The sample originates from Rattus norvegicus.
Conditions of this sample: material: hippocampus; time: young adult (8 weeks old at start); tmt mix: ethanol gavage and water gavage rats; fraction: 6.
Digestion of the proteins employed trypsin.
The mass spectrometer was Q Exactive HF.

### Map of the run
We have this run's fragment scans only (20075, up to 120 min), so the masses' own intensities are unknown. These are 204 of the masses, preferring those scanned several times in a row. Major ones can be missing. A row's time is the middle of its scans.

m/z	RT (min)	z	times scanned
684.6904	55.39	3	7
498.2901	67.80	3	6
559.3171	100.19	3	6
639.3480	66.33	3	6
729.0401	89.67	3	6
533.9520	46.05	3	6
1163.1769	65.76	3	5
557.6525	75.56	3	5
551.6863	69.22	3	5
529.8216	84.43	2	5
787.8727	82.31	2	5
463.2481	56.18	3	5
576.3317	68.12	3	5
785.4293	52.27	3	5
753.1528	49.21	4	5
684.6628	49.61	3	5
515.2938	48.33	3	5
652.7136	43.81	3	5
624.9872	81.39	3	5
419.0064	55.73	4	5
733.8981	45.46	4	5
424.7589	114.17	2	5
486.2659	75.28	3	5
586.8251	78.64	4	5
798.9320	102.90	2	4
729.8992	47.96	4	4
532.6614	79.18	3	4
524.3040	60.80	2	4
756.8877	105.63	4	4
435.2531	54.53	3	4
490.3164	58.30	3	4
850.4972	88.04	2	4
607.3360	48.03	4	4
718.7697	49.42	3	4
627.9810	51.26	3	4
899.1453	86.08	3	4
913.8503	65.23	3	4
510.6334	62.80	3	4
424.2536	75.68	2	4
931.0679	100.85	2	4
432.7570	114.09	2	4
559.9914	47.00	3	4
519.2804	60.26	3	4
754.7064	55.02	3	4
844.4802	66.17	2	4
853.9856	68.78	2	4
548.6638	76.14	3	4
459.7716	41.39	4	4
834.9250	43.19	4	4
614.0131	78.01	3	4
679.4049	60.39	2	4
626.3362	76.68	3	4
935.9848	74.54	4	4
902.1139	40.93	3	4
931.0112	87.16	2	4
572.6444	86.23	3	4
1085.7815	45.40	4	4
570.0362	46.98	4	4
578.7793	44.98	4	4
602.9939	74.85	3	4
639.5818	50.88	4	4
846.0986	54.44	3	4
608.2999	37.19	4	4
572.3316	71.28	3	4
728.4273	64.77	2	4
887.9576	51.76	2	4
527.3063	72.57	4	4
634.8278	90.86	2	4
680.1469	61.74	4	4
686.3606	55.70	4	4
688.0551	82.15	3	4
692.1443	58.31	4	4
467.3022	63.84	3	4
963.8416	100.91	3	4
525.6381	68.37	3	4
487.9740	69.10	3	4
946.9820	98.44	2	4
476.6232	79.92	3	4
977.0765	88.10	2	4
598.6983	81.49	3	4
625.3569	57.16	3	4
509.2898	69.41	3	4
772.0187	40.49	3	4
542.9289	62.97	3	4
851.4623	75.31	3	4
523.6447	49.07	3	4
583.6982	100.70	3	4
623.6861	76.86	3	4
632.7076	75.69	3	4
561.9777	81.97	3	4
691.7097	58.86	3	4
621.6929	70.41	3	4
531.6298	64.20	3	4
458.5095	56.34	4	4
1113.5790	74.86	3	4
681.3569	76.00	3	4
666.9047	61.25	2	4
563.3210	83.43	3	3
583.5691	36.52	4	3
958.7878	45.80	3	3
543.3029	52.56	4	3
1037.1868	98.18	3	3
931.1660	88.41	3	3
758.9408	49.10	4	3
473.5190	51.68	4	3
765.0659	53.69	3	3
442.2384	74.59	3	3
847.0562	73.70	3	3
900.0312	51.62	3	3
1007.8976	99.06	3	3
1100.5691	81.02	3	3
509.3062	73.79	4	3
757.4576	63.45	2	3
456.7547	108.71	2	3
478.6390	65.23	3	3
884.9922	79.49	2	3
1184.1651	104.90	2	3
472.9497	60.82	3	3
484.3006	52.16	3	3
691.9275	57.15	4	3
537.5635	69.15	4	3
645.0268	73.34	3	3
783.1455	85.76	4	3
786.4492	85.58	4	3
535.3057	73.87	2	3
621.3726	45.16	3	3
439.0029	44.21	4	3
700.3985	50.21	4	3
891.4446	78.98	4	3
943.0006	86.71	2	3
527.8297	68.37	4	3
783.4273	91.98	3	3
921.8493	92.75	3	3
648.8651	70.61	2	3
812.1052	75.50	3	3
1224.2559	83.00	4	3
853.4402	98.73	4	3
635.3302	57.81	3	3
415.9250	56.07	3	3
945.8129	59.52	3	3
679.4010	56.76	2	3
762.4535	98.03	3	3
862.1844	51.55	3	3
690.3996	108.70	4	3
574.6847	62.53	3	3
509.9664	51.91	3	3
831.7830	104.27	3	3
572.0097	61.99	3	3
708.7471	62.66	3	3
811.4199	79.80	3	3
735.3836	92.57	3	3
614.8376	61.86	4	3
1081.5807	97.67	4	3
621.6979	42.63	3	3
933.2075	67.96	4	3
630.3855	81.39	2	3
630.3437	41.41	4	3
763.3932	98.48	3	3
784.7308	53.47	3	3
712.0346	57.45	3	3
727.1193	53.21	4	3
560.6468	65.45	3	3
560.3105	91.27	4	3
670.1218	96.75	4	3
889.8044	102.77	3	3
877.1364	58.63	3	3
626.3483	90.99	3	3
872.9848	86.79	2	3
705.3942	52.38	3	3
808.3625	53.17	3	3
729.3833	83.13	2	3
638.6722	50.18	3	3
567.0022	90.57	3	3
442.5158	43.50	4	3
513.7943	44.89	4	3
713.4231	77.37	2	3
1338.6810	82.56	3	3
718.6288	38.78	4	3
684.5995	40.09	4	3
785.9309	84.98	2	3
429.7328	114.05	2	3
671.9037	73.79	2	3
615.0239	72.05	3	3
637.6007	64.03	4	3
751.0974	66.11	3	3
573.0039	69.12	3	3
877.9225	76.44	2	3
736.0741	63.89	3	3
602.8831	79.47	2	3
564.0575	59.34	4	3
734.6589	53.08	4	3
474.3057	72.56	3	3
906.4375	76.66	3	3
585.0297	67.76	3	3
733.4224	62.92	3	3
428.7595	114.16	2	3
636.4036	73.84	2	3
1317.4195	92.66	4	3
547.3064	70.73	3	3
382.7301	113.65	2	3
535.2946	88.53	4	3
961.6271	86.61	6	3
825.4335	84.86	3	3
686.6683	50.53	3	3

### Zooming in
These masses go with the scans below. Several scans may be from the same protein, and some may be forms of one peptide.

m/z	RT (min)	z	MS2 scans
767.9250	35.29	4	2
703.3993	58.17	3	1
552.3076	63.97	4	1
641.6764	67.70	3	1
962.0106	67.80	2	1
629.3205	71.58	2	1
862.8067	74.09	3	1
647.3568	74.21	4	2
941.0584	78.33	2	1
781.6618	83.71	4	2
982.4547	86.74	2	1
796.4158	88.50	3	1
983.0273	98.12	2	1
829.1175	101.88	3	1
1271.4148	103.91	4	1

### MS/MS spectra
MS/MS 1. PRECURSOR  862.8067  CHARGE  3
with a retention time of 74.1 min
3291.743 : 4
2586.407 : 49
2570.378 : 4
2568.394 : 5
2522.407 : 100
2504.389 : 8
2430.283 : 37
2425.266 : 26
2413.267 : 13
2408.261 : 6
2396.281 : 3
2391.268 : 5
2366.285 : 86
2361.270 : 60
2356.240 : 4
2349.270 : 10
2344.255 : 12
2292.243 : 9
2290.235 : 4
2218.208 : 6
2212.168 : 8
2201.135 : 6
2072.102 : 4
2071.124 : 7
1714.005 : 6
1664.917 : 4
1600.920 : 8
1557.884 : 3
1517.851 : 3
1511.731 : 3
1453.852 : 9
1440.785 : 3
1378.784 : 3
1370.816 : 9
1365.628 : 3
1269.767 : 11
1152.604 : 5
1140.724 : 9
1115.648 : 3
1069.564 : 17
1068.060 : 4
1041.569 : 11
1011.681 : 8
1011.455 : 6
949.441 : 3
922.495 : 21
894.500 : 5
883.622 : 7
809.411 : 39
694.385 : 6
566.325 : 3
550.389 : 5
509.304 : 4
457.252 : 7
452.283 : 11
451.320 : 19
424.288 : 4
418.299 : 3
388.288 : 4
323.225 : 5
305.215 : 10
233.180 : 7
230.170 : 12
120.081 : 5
Fragment matches:
immonium F	120.081
whole tag	305.215
a1	424.288
y1	451.320
b1	452.283
b2	509.304
b3	566.325
b4	694.385
b5	809.411
y2	883.622
a6	894.500
b6	922.495
y3	1011.681
a7	1041.569
y13^2+	1068.060
b7	1069.564
y4	1140.724
b8-CH4SO	1152.604
y5	1269.767
y6	1370.816
y7-CH4SO	1453.852
b11-CH4SO	1511.731
y7	1517.851
y8-CH4SO	1600.920
y8	1664.917
y9-CH4SO	1714.005
y13-CH4SO	2071.124
b13-CH4SO	2072.102
prec	2586.407
Hits:
- [+304.2071]-FGGQDIFM[+15.9949]TEEQK[+304.2071]K[+304.2071] (0.99)

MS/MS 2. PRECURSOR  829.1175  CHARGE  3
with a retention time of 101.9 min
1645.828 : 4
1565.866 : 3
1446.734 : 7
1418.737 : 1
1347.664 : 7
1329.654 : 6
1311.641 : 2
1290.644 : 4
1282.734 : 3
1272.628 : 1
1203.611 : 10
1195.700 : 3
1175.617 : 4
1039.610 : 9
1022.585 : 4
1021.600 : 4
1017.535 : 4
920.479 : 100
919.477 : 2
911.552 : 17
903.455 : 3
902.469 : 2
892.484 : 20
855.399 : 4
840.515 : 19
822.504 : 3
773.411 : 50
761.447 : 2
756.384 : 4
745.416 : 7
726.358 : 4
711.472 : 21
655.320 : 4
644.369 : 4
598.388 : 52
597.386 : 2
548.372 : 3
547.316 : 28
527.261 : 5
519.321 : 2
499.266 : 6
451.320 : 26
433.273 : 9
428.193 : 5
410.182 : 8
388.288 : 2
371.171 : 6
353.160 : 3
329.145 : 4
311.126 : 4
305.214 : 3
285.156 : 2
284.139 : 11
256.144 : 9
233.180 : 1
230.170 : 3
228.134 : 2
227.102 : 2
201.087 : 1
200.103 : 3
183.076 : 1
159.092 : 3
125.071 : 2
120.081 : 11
Fragment matches:
immonium F	120.081
immonium W	159.092
internal AE-H2O	183.076
internal QA	200.103
internal AE	201.087
internal PE	227.102
internal VQ	228.134
internal PW-CO	256.144
internal PW	284.139
internal GVQ	285.156
whole tag	305.214
internal QAE	329.145
internal PWS-H2O	353.160
internal PWS	371.171
internal PWSG	428.193
b1	433.273
y1	451.320
a2	519.321
internal PWSGV	527.261
b2	547.316
y2	598.388
b3	644.369
internal PWSGVQ	655.320
y3	711.472
a4	745.416
b4-NH3	756.384
b4	773.411
y4-H2O	822.504
y4	840.515
a5	892.484
b5-H2O	902.469
b5-NH3	903.455
y5	911.552
b5	920.479
b6	1017.535
y6-H2O	1021.600
y6-NH3	1022.585
y6	1039.610
a7	1175.617
y8	1195.700
b7	1203.611
b8-H2O	1272.628
y9	1282.734
b8	1290.644
b9-H2O	1329.654
b9	1347.664
a10	1418.737
b10	1446.734
y11	1565.866
b12	1645.828
Hits:
- [+304.2071]-QNPEFPWSGVQAEIFK[+304.2071] (0.99)

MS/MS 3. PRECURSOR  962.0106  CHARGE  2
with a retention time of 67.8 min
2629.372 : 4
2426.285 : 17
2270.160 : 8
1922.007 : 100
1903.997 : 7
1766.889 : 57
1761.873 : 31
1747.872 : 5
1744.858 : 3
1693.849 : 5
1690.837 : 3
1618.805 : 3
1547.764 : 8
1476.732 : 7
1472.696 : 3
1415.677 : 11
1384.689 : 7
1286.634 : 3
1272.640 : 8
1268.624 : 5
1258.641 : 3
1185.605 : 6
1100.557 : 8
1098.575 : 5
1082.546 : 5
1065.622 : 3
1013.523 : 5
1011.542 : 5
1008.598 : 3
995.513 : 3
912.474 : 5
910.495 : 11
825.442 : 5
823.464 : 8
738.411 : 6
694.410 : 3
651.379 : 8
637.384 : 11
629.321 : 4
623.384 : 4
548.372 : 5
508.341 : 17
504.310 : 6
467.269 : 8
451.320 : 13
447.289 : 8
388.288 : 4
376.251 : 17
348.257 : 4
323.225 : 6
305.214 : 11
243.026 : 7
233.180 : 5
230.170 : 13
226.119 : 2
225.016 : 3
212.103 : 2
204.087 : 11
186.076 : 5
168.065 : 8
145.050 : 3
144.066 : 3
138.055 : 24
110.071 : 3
Fragment matches:
whole tag	305.214
a1	348.257
b1	376.251
b2	447.289
y1	451.320
b3	504.310
y2	508.341
a4	623.384
y3	637.384
b4	651.379
b5	738.411
y4	823.464
b6	825.442
y5	910.495
b7	912.474
b8-H2O	995.513
y6	1011.542
b8	1013.523
b9-H2O	1082.546
y7	1098.575
b9	1100.557
y8	1185.605
a10	1258.641
b10-H2O	1268.624
y9	1272.640
b10	1286.634
b11	1415.677
b12	1472.696
y11	1476.732
y12	1547.764
Hits:
- [+304.2071]-AAGFSSSTSWEGK[+304.2071] (0.99)

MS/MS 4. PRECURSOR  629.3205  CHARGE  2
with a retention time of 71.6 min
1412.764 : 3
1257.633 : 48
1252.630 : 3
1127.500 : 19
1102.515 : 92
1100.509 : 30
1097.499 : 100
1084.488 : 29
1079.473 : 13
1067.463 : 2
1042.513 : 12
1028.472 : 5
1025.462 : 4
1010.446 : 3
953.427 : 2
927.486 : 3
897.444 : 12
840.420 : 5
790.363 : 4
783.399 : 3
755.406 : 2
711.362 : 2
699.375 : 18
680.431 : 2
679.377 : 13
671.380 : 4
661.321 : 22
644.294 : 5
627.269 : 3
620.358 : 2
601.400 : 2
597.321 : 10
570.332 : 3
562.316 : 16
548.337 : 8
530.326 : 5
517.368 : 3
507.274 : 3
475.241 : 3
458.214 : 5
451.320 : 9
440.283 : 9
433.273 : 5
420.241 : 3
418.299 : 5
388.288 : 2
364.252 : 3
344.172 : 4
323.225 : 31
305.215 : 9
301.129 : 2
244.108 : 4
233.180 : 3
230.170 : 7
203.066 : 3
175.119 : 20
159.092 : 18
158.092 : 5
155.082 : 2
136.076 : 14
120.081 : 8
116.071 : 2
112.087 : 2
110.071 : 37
Fragment matches:
immonium R-NH3	112.087
immonium Y	136.076
y1-NH3	158.092
immonium W	159.092
y1	175.119
whole tag	305.215
y2-NH3	344.172
a1	440.283
y4-NH3	458.214
y4	475.241
b2	597.321
y5-NH3	644.294
y5	661.321
a3	755.406
b3	783.399
y6	790.363
b4	840.420
b5	897.444
prec	1257.633
Hits:
- [+304.2071]-YEWGGWR (0.99)

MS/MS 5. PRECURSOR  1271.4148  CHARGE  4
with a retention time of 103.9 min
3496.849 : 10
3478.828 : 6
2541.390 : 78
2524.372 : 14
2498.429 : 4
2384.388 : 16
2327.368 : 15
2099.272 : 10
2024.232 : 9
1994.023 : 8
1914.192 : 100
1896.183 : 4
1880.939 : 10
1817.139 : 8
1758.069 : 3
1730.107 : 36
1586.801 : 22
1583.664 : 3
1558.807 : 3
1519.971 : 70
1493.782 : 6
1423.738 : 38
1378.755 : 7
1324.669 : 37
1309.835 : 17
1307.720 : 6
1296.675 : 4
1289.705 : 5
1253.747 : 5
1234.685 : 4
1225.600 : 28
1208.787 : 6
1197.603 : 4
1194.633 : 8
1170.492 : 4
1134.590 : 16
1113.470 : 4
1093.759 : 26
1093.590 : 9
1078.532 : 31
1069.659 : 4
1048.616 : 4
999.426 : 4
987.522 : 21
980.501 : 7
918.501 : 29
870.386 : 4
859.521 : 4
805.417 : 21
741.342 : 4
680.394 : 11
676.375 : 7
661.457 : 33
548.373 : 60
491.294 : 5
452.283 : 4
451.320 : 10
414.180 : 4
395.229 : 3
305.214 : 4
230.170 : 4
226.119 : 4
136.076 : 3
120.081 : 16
Fragment matches:
immonium F	120.081
immonium Y	136.076
internal PQ	226.119
whole tag	305.214
internal PSPL	395.229
internal PMGQ	414.180
y1	451.320
b1	491.294
y3	661.457
b3	676.375
b4	805.417
internal PITDK[+304.2071]	859.521
b5	918.501
b6	1078.532
y4	1093.759
y35^4+	1134.590
a7	1197.603
y5	1208.787
b7	1225.600
a8	1296.675
y6	1309.835
b8	1324.669
y20^2+	1378.755
b9	1423.738
y8	1519.971
a10	1558.807
b10	1586.801
y10	1730.107
y11	1817.139
y12-H2O	1896.183
y12	1914.192
y13-H2O	2024.232
y14	2099.272
y16	2327.368
y17	2384.388
y18	2498.429
y27-H2O	3478.828
y27	3496.849
Hits:
- [+304.2071]-WGQELC[+57.0215]FVVYPQGSLEEEENGPMGQPSPLPITDK[+304.2071]PLK[+304.2071] (0.95)

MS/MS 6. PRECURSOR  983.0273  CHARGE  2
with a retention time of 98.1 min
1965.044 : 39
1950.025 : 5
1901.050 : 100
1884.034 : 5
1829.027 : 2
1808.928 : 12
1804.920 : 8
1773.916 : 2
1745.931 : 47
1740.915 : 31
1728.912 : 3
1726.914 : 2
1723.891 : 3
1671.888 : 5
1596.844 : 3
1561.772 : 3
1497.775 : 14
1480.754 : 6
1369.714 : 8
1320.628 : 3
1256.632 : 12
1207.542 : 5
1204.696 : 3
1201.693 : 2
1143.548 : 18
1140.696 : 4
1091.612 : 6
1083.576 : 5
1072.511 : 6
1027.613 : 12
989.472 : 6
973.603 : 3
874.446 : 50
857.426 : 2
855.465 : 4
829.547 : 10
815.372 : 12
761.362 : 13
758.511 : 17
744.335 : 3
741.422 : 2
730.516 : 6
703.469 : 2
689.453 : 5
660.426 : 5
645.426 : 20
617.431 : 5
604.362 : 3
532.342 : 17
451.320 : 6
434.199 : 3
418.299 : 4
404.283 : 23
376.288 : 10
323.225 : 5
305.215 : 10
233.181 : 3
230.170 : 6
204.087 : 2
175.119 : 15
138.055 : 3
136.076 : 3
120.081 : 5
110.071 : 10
Fragment matches:
y1	175.119
whole tag	305.215
a1	376.288
b1	404.283
y4	434.199
b2	532.342
a3	617.431
b3	645.426
a4	730.516
y7-NH3	744.335
b4	758.511
y7	761.362
b5	829.547
y8-NH3	857.426
y8	874.446
y9	989.472
b7-CH4SO	1027.613
y10-CH4SO	1072.511
b7	1091.612
b8-CH4SO	1140.696
y11-CH4SO	1143.548
b8	1204.696
y11	1207.542
y12-CH4SO	1256.632
y12	1320.628
y13-CH4SO	1369.714
y14-CH4SO	1497.775
y14	1561.772
b14-NH3	1773.916
prec	1965.044
Hits:
- [+304.2071]-VQLIAM[+15.9949]DLPMVSGDR (0.99)

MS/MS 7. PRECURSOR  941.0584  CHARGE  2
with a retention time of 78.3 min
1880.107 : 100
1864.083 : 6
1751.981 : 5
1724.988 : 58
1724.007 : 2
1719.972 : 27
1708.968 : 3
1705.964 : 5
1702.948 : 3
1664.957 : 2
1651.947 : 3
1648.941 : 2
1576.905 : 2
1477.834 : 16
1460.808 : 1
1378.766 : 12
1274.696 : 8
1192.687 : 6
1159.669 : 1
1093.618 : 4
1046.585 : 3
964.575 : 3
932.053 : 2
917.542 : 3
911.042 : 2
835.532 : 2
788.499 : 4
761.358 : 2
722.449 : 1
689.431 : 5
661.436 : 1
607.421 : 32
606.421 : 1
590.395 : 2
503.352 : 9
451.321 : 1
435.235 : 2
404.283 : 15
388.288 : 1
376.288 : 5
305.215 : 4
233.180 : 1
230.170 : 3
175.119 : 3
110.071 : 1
Fragment matches:
y1	175.119
whole tag	305.215
a1	376.288
b1	404.283
b2	503.352
y2-NH3	590.395
y2	607.421
a3	661.436
b3	689.431
y3	722.449
b4	788.499
y4	835.532
b5	917.542
prec-H2O^2+	932.053
y5	964.575
b6	1046.585
y6	1093.618
b7	1159.669
y7	1192.687
b8	1274.696
y8	1378.766
y9-NH3	1460.808
y9	1477.834
Hits:
- [+304.2071]-VVWVEELDK[+304.2071]R (0.50)
- [+304.2071]-VVWVEEIDK[+304.2071]R (0.50)
Mass alone cannot separate the I and L versions.

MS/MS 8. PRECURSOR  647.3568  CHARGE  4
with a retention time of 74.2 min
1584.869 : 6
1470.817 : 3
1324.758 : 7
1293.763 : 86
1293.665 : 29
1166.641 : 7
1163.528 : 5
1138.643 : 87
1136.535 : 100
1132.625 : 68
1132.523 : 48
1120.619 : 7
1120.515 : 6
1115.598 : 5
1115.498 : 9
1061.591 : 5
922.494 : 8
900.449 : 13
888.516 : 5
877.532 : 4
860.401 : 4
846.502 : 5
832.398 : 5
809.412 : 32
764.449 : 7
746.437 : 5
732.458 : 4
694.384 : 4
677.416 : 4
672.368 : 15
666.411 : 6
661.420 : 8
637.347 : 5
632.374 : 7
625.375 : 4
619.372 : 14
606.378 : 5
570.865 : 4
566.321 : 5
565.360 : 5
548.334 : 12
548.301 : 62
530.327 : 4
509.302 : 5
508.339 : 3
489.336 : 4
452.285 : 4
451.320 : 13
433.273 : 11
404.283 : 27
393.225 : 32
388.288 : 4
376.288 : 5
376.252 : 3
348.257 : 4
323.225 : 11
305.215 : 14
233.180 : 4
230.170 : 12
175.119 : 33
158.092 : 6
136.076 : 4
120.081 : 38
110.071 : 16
Same neutral mass as scan 1, at another charge and at about the same time. Shared peaks include that scan's b1, b2, b3, b4, b5, b6 and y1.
Fragment matches:
immonium F	120.081
whole tag	305.215
y1	451.320
b1	452.285
b2	509.302
b3	566.321
y4^2+	570.865
b4	694.384
b5	809.412
b6	922.494
Hits:
- [+304.2071]-FGGQDIFM[+15.9949]TEEQK[+304.2071]K[+304.2071] (0.90)
Likely also present: [+304.2071]-TTVASLLER/2 at m/z 647.39, with y1 175.119, y4 530.327, b3 606.378, b4 677.416, b5 764.449, b6 877.532, y8 888.516

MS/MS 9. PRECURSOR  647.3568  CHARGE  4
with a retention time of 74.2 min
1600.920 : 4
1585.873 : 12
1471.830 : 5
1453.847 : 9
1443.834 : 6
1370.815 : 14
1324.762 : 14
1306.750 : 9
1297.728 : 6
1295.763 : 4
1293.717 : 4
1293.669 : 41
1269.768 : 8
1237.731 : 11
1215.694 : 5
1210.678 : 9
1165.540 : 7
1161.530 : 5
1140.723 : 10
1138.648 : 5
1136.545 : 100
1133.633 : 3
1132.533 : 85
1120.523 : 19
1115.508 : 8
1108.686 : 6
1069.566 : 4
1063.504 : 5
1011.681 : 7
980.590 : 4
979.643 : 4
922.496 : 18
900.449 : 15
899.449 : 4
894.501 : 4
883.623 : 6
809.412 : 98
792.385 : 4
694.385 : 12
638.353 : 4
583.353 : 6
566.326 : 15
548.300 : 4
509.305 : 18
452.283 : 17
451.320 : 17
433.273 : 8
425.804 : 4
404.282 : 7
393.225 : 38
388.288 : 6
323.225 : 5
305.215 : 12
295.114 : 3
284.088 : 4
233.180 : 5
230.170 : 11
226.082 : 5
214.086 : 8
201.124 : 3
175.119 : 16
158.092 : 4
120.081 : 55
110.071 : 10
Same precursor as scan 8 and at about the same time. Recurring here: scan 8's b1, b2, b3, b4, b5, b6 and y1.
Fragment matches:
immonium F	120.081
whole tag	305.215
y1	451.320
b1	452.283
b2	509.305
b3	566.326
b4	694.385
b5-NH3	792.385
b5	809.412
y2	883.623
a6	894.501
b6	922.496
y3	1011.681
b7	1069.566
y4	1140.723
y5	1269.768
y6	1370.815
y7-CH4SO	1453.847
y8-CH4SO	1600.920
Hits:
- [+304.2071]-FGGQDIFM[+15.9949]TEEQK[+304.2071]K[+304.2071] (0.99)

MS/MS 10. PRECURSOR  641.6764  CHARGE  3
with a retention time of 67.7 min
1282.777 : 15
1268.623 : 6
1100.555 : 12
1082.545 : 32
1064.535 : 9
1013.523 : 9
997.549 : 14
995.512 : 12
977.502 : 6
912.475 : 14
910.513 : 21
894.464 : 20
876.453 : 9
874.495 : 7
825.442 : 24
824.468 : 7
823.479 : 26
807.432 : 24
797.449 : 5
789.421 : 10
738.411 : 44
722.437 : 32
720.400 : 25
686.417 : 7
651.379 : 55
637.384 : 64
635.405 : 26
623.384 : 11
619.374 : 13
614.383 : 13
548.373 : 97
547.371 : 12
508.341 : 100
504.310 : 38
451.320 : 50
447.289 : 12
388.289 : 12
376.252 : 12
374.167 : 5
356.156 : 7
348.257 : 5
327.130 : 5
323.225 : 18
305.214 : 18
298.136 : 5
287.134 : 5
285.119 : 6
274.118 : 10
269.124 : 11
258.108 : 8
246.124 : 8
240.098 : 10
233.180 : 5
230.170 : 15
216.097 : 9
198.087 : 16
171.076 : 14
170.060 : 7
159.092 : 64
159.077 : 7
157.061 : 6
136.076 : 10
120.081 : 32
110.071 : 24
Same neutral mass as scan 3, in a different charge state and at about the same time. Shared peaks include scan 3's b5, b6, b7, b8, b9, y1, y2 and y3.
Fragment matches:
immonium F	120.081
immonium W	159.092
internal SW-CO	246.124
internal SW	274.118
whole tag	305.214
a1	348.257
b1	376.252
b2	447.289
y1	451.320
b3	504.310
y2	508.341
y3-H2O	619.374
a4	623.384
y3	637.384
b4	651.379
b5-H2O	720.400
b5	738.411
a6	797.449
b6-H2O	807.432
b6	825.442
b7-H2O	894.464
b7	912.475
b8-H2O	995.512
b8	1013.523
b9-H2O	1082.545
b9	1100.555
b10-H2O	1268.623
Hits:
- [+304.2071]-AAGFSSSTSWEGK[+304.2071] (0.99)

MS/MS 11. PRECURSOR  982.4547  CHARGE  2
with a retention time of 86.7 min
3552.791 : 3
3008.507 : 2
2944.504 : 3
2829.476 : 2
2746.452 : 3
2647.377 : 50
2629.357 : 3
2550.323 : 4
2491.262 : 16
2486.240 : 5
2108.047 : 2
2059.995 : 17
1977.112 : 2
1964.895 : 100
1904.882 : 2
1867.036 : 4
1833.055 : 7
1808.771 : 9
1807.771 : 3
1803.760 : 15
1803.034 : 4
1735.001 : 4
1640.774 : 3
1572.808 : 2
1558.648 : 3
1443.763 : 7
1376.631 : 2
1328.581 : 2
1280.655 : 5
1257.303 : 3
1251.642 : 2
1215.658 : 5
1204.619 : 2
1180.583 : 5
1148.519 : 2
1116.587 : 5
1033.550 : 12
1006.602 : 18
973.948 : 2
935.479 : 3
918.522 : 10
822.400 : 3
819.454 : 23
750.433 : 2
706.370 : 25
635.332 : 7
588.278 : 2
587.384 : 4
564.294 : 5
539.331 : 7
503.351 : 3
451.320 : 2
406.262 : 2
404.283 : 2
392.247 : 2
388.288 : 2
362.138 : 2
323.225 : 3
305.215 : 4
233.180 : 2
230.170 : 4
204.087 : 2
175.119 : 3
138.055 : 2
Fragment matches:
y1	175.119
whole tag	305.215
b1	406.262
y4	588.278
prec-NH3^2+	973.948
b7	1148.519
b9	1376.631
y12	1558.648
Hits:
- [+304.2071]-TAC[+57.0215]GFC[+57.0215]FVEYYSR (0.90)

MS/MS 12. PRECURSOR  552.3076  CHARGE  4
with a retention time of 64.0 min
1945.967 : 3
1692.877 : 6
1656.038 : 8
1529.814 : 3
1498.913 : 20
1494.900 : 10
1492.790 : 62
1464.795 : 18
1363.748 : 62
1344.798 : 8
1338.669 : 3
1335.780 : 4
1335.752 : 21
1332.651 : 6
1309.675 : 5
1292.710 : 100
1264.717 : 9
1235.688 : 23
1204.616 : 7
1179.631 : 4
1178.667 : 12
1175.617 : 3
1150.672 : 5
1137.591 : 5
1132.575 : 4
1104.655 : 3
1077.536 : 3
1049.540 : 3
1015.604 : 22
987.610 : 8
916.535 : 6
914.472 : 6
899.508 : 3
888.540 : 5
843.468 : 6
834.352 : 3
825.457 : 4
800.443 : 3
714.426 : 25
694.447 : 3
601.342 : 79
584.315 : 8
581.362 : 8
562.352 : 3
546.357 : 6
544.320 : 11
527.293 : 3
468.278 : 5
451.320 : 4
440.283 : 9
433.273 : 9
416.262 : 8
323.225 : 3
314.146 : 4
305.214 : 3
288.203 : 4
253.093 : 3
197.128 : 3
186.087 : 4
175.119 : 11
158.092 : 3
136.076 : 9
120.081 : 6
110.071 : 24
Fragment matches:
immonium Y	136.076
y1-NH3	158.092
y1	175.119
internal GQ	186.087
y2	288.203
whole tag	305.214
internal GQQ	314.146
y3	416.262
y4-NH3	527.293
y4	544.320
y5-NH3	584.315
y5	601.342
y6	714.426
b4-NH3	800.443
y7-H2O	825.457
y7	843.468
a5	888.540
b5-NH3	899.508
b5	916.535
a6	987.610
b6	1015.604
a7	1150.672
b7	1178.667
b8	1235.688
a9	1264.717
b9	1292.710
a10	1335.752
b10	1363.748
a11	1464.795
b11	1492.790
Hits:
- [+304.2071]-VRPC[+57.0215]VVYGGAEIGQQIR (0.99)

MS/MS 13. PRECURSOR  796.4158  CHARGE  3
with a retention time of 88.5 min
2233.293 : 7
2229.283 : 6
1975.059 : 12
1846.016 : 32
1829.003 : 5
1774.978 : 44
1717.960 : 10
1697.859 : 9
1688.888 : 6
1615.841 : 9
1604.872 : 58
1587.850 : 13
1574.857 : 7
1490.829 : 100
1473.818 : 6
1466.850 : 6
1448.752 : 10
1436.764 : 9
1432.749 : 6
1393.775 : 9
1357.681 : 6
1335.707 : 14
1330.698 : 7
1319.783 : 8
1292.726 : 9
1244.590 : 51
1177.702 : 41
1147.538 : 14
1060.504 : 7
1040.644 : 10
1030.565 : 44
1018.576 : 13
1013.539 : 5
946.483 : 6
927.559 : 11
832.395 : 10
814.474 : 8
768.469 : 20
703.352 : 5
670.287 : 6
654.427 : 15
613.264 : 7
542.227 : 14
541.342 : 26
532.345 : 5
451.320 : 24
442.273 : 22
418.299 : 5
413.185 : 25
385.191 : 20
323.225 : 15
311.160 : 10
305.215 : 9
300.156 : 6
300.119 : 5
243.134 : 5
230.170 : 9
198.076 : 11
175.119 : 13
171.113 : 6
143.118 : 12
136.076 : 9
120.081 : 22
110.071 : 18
Fragment matches:
immonium H	110.071
immonium F	120.081
immonium Y	136.076
y1	175.119
internal PSD	300.119
whole tag	305.215
b1	442.273
b2	541.342
b3	654.427
y5	703.352
b4	768.469
y6	832.395
b6-NH3	1013.539
b6	1030.565
y8	1060.504
y9	1147.538
y10	1244.590
y11	1357.681
Hits:
- [+304.2071]-HVINFDLPSDIEEYVHR (0.99)

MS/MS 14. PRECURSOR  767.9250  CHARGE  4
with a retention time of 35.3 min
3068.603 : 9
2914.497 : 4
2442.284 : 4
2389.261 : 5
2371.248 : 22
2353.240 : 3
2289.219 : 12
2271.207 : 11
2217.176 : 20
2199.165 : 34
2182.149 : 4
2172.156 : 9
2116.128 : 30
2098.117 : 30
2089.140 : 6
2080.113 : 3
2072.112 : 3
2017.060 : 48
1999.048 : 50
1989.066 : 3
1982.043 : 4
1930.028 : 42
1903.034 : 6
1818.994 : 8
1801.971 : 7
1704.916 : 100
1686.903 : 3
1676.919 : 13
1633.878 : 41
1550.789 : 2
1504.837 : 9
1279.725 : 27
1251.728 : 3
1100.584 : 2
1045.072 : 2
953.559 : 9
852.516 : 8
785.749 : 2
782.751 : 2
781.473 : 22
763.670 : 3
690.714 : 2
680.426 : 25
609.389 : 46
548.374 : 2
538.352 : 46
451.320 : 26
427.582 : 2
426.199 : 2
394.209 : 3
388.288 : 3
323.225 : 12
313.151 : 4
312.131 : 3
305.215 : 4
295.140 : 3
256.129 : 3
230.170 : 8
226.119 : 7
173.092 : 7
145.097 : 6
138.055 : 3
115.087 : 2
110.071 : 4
Fragment matches:
immonium H	110.071
internal TA-CO	145.097
internal TA	173.092
internal PQ	226.119
internal PQS-H2O	295.140
whole tag	305.215
internal PQS	313.151
internal PQEA	426.199
y1	451.320
y2	538.352
y3	609.389
y4	680.426
prec-NH3^4+	763.670
y5	781.473
y6	852.516
y7	953.559
b16-NH3^2+	1100.584
a7	1251.728
b7	1279.725
b9	1504.837
b10	1633.878
a11	1676.919
b11-H2O	1686.903
b11	1704.916
b12	1801.971
b13	1930.028
a14	1989.066
b14-H2O	1999.048
b14	2017.060
b15-H2O	2098.117
b15	2116.128
b16-H2O	2199.165
b16	2217.176
b18-H2O	2371.248
b18	2389.261
b19-H2O	2442.284
Hits:
- [+304.2071]-SSHGSSK[+304.2071]PQEAPQSVTATAASK[+304.2071] (0.99)

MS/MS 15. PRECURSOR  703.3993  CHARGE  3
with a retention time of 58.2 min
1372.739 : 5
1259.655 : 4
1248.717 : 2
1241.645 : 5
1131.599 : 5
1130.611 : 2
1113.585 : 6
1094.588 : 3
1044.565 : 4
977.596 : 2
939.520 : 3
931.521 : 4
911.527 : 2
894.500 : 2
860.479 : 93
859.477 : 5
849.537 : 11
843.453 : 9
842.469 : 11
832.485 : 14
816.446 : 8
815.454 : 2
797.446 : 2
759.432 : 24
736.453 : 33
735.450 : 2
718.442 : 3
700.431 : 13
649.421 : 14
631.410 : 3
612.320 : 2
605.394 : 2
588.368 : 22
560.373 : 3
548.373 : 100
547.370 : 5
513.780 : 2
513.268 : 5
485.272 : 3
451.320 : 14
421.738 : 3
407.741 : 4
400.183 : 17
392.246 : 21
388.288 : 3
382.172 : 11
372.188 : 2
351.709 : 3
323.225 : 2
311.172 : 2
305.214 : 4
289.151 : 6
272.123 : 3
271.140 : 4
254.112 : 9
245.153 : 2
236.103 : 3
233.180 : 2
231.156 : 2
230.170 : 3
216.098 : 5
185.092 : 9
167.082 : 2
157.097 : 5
Fragment matches:
internal PS-CO	157.097
internal PS-H2O	167.082
internal PS	185.092
internal SQ	216.098
internal PSS-H2O	254.112
internal VNG	271.140
internal PSS	272.123
whole tag	305.214
internal PVN	311.172
internal VNGT	372.188
b1	392.246
internal PSSQ	400.183
y1	451.320
internal PSSQL	513.268
y2	548.373
a3	560.373
b3	588.368
y3-H2O	631.410
y3	649.421
y4-H2O	718.442
y4	736.453
b5	759.432
a6	832.485
b6-H2O	842.469
b6-NH3	843.453
y5	849.537
b6	860.479
b7-H2O	939.520
y6	977.596
b8	1044.565
b9-H2O	1113.585
b9	1131.599
b10-H2O	1241.645
y9	1248.717
b10	1259.655
b11	1372.739
Hits:
- [+304.2071]-SPVNGTPSSQLSTPK[+304.2071] (0.99)

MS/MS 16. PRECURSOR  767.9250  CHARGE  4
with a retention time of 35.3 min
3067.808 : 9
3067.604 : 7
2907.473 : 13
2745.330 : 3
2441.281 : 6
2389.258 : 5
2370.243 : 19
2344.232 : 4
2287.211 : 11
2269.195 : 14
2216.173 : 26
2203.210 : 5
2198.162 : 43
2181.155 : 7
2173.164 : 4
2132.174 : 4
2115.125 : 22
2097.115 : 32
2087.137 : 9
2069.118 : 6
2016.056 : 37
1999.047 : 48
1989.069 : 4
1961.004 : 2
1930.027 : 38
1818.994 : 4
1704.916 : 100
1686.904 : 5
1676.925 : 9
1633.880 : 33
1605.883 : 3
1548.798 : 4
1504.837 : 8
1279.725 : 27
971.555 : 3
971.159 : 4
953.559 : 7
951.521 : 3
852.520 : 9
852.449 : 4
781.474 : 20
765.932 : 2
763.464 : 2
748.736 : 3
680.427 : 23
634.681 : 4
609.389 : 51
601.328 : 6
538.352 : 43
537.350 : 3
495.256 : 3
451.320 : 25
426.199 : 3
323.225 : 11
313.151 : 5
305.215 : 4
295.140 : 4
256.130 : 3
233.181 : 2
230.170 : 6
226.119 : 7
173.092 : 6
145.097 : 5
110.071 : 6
Same precursor as scan 14 and at about the same time. The peaks in common include that scan's b13, b18, y1, y2, y3, y4, y5 and y7.
Fragment matches:
immonium H	110.071
internal TA-CO	145.097
internal TA	173.092
internal PQ	226.119
internal PQS-H2O	295.140
whole tag	305.215
internal PQS	313.151
internal PQEA	426.199
y1	451.320
y2	538.352
b12^3+	601.328
y3	609.389
y4	680.427
y5-H2O	763.464
y5	781.474
y7	953.559
b7	1279.725
b9	1504.837
a10	1605.883
b10	1633.880
a11	1676.925
b11-H2O	1686.904
b11	1704.916
b13	1930.027
b14-H2O	1999.047
b18	2389.258
Hits:
- [+304.2071]-SSHGSSK[+304.2071]PQEAPQSVTATAASK[+304.2071] (0.99)

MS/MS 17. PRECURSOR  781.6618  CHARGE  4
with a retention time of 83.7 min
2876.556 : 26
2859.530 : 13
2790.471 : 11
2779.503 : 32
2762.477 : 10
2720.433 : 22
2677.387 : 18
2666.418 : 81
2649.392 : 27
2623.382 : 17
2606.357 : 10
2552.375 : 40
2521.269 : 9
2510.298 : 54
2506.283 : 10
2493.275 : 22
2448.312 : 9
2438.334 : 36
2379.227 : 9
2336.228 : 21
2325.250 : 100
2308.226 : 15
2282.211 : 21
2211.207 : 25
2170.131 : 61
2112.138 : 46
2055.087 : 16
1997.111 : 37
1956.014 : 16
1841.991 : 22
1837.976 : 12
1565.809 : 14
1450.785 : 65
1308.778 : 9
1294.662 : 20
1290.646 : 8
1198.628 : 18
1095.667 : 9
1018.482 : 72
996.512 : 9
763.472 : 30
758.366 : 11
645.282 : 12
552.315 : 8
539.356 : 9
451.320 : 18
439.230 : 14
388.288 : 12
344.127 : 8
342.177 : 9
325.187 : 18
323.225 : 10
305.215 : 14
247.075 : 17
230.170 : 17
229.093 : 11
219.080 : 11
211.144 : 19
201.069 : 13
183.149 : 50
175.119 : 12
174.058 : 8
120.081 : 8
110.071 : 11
Fragment matches:
immonium F	120.081
y1	175.119
a2	219.080
b2	247.075
whole tag	305.215
internal PLN	325.187
internal LNN	342.177
b3	344.127
internal PLNN	439.230
internal PLNNI	552.315
y4	645.282
y5	758.366
y7	1018.482
internal DK[+304.2071]DK[+304.2071]	1095.667
y8	1450.785
y9	1565.809
y13-H2O	2308.226
y16-H2O	2649.392
y17-H2O	2762.477
y18-H2O	2859.530
Hits:
- MDPLNNINVDK[+304.2071]DK[+304.2071]PYLYC[+57.0215]FR (0.90)

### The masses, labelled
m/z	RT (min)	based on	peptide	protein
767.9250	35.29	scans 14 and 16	[+304.2071]-SSHGSSK[+304.2071]PQEAPQSVTATAASK[+304.2071]	Nbea
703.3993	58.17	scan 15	[+304.2071]-SPVNGTPSSQLSTPK[+304.2071]	Dclk2
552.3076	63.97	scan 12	[+304.2071]-VRPC[+57.0215]VVYGGAEIGQQIR	a variant or close relative of Ddx3y
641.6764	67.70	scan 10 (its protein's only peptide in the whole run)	[+304.2071]-AAGFSSSTSWEGK[+304.2071]	Dhx29 (rests on one peptide)
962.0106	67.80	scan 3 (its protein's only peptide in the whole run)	[+304.2071]-AAGFSSSTSWEGK[+304.2071]	Dhx29 (rests on one peptide)
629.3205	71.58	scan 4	[+304.2071]-YEWGGWR	Nbea
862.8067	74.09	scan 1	[+304.2071]-FGGQDIFM[+15.9949]TEEQK[+304.2071]K[+304.2071]	Scn2a (or a close relative)
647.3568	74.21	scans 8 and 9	[+304.2071]-FGGQDIFM[+15.9949]TEEQK[+304.2071]K[+304.2071]	Scn2a (or a close relative)
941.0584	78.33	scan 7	[+304.2071]-VVWVEELDK[+304.2071]R (I or L uncertain)	Ddx3y
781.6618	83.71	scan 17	MDPLNNINVDK[+304.2071]DK[+304.2071]PYLYC[+57.0215]FR	Nbea
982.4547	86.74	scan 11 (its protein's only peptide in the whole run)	[+304.2071]-TAC[+57.0215]GFC[+57.0215]FVEYYSR	Ncbp2 (rests on one peptide)
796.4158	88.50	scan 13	[+304.2071]-HVINFDLPSDIEEYVHR	Ddx3y
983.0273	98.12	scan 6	[+304.2071]-VQLIAM[+15.9949]DLPMVSGDR	Scn2a (or a close relative)
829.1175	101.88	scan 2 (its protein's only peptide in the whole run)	[+304.2071]-QNPEFPWSGVQAEIFK[+304.2071]	Ttll12 (rests on one peptide)
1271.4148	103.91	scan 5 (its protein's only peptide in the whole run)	[+304.2071]-WGQELC[+57.0215]FVVYPQGSLEEEENGPMGQPSPLPITDK[+304.2071]PLK[+304.2071]	Slc7a10 (rests on one peptide)

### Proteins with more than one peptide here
- Scans 1, 6, 8 and 9: 2 peptides of Sodium channel protein type 2 subunit alpha (Scn2a, P04775). These scans cover residues 1483-1496 and 1837-1851 of its 2005 residues. Each could also come from a close relative.
- Scans 4, 14, 16 and 17: 3 peptides of Neurobeachin (Nbea, A0A8I6AP41). These scans cover residues 257-276, 922-928 and 1486-1507 of its 2956 residues.
- Scans 7, 12 and 13: 3 peptides of RNA helicase (Ddx3y, A0A8I6A7A4) or of its close relatives.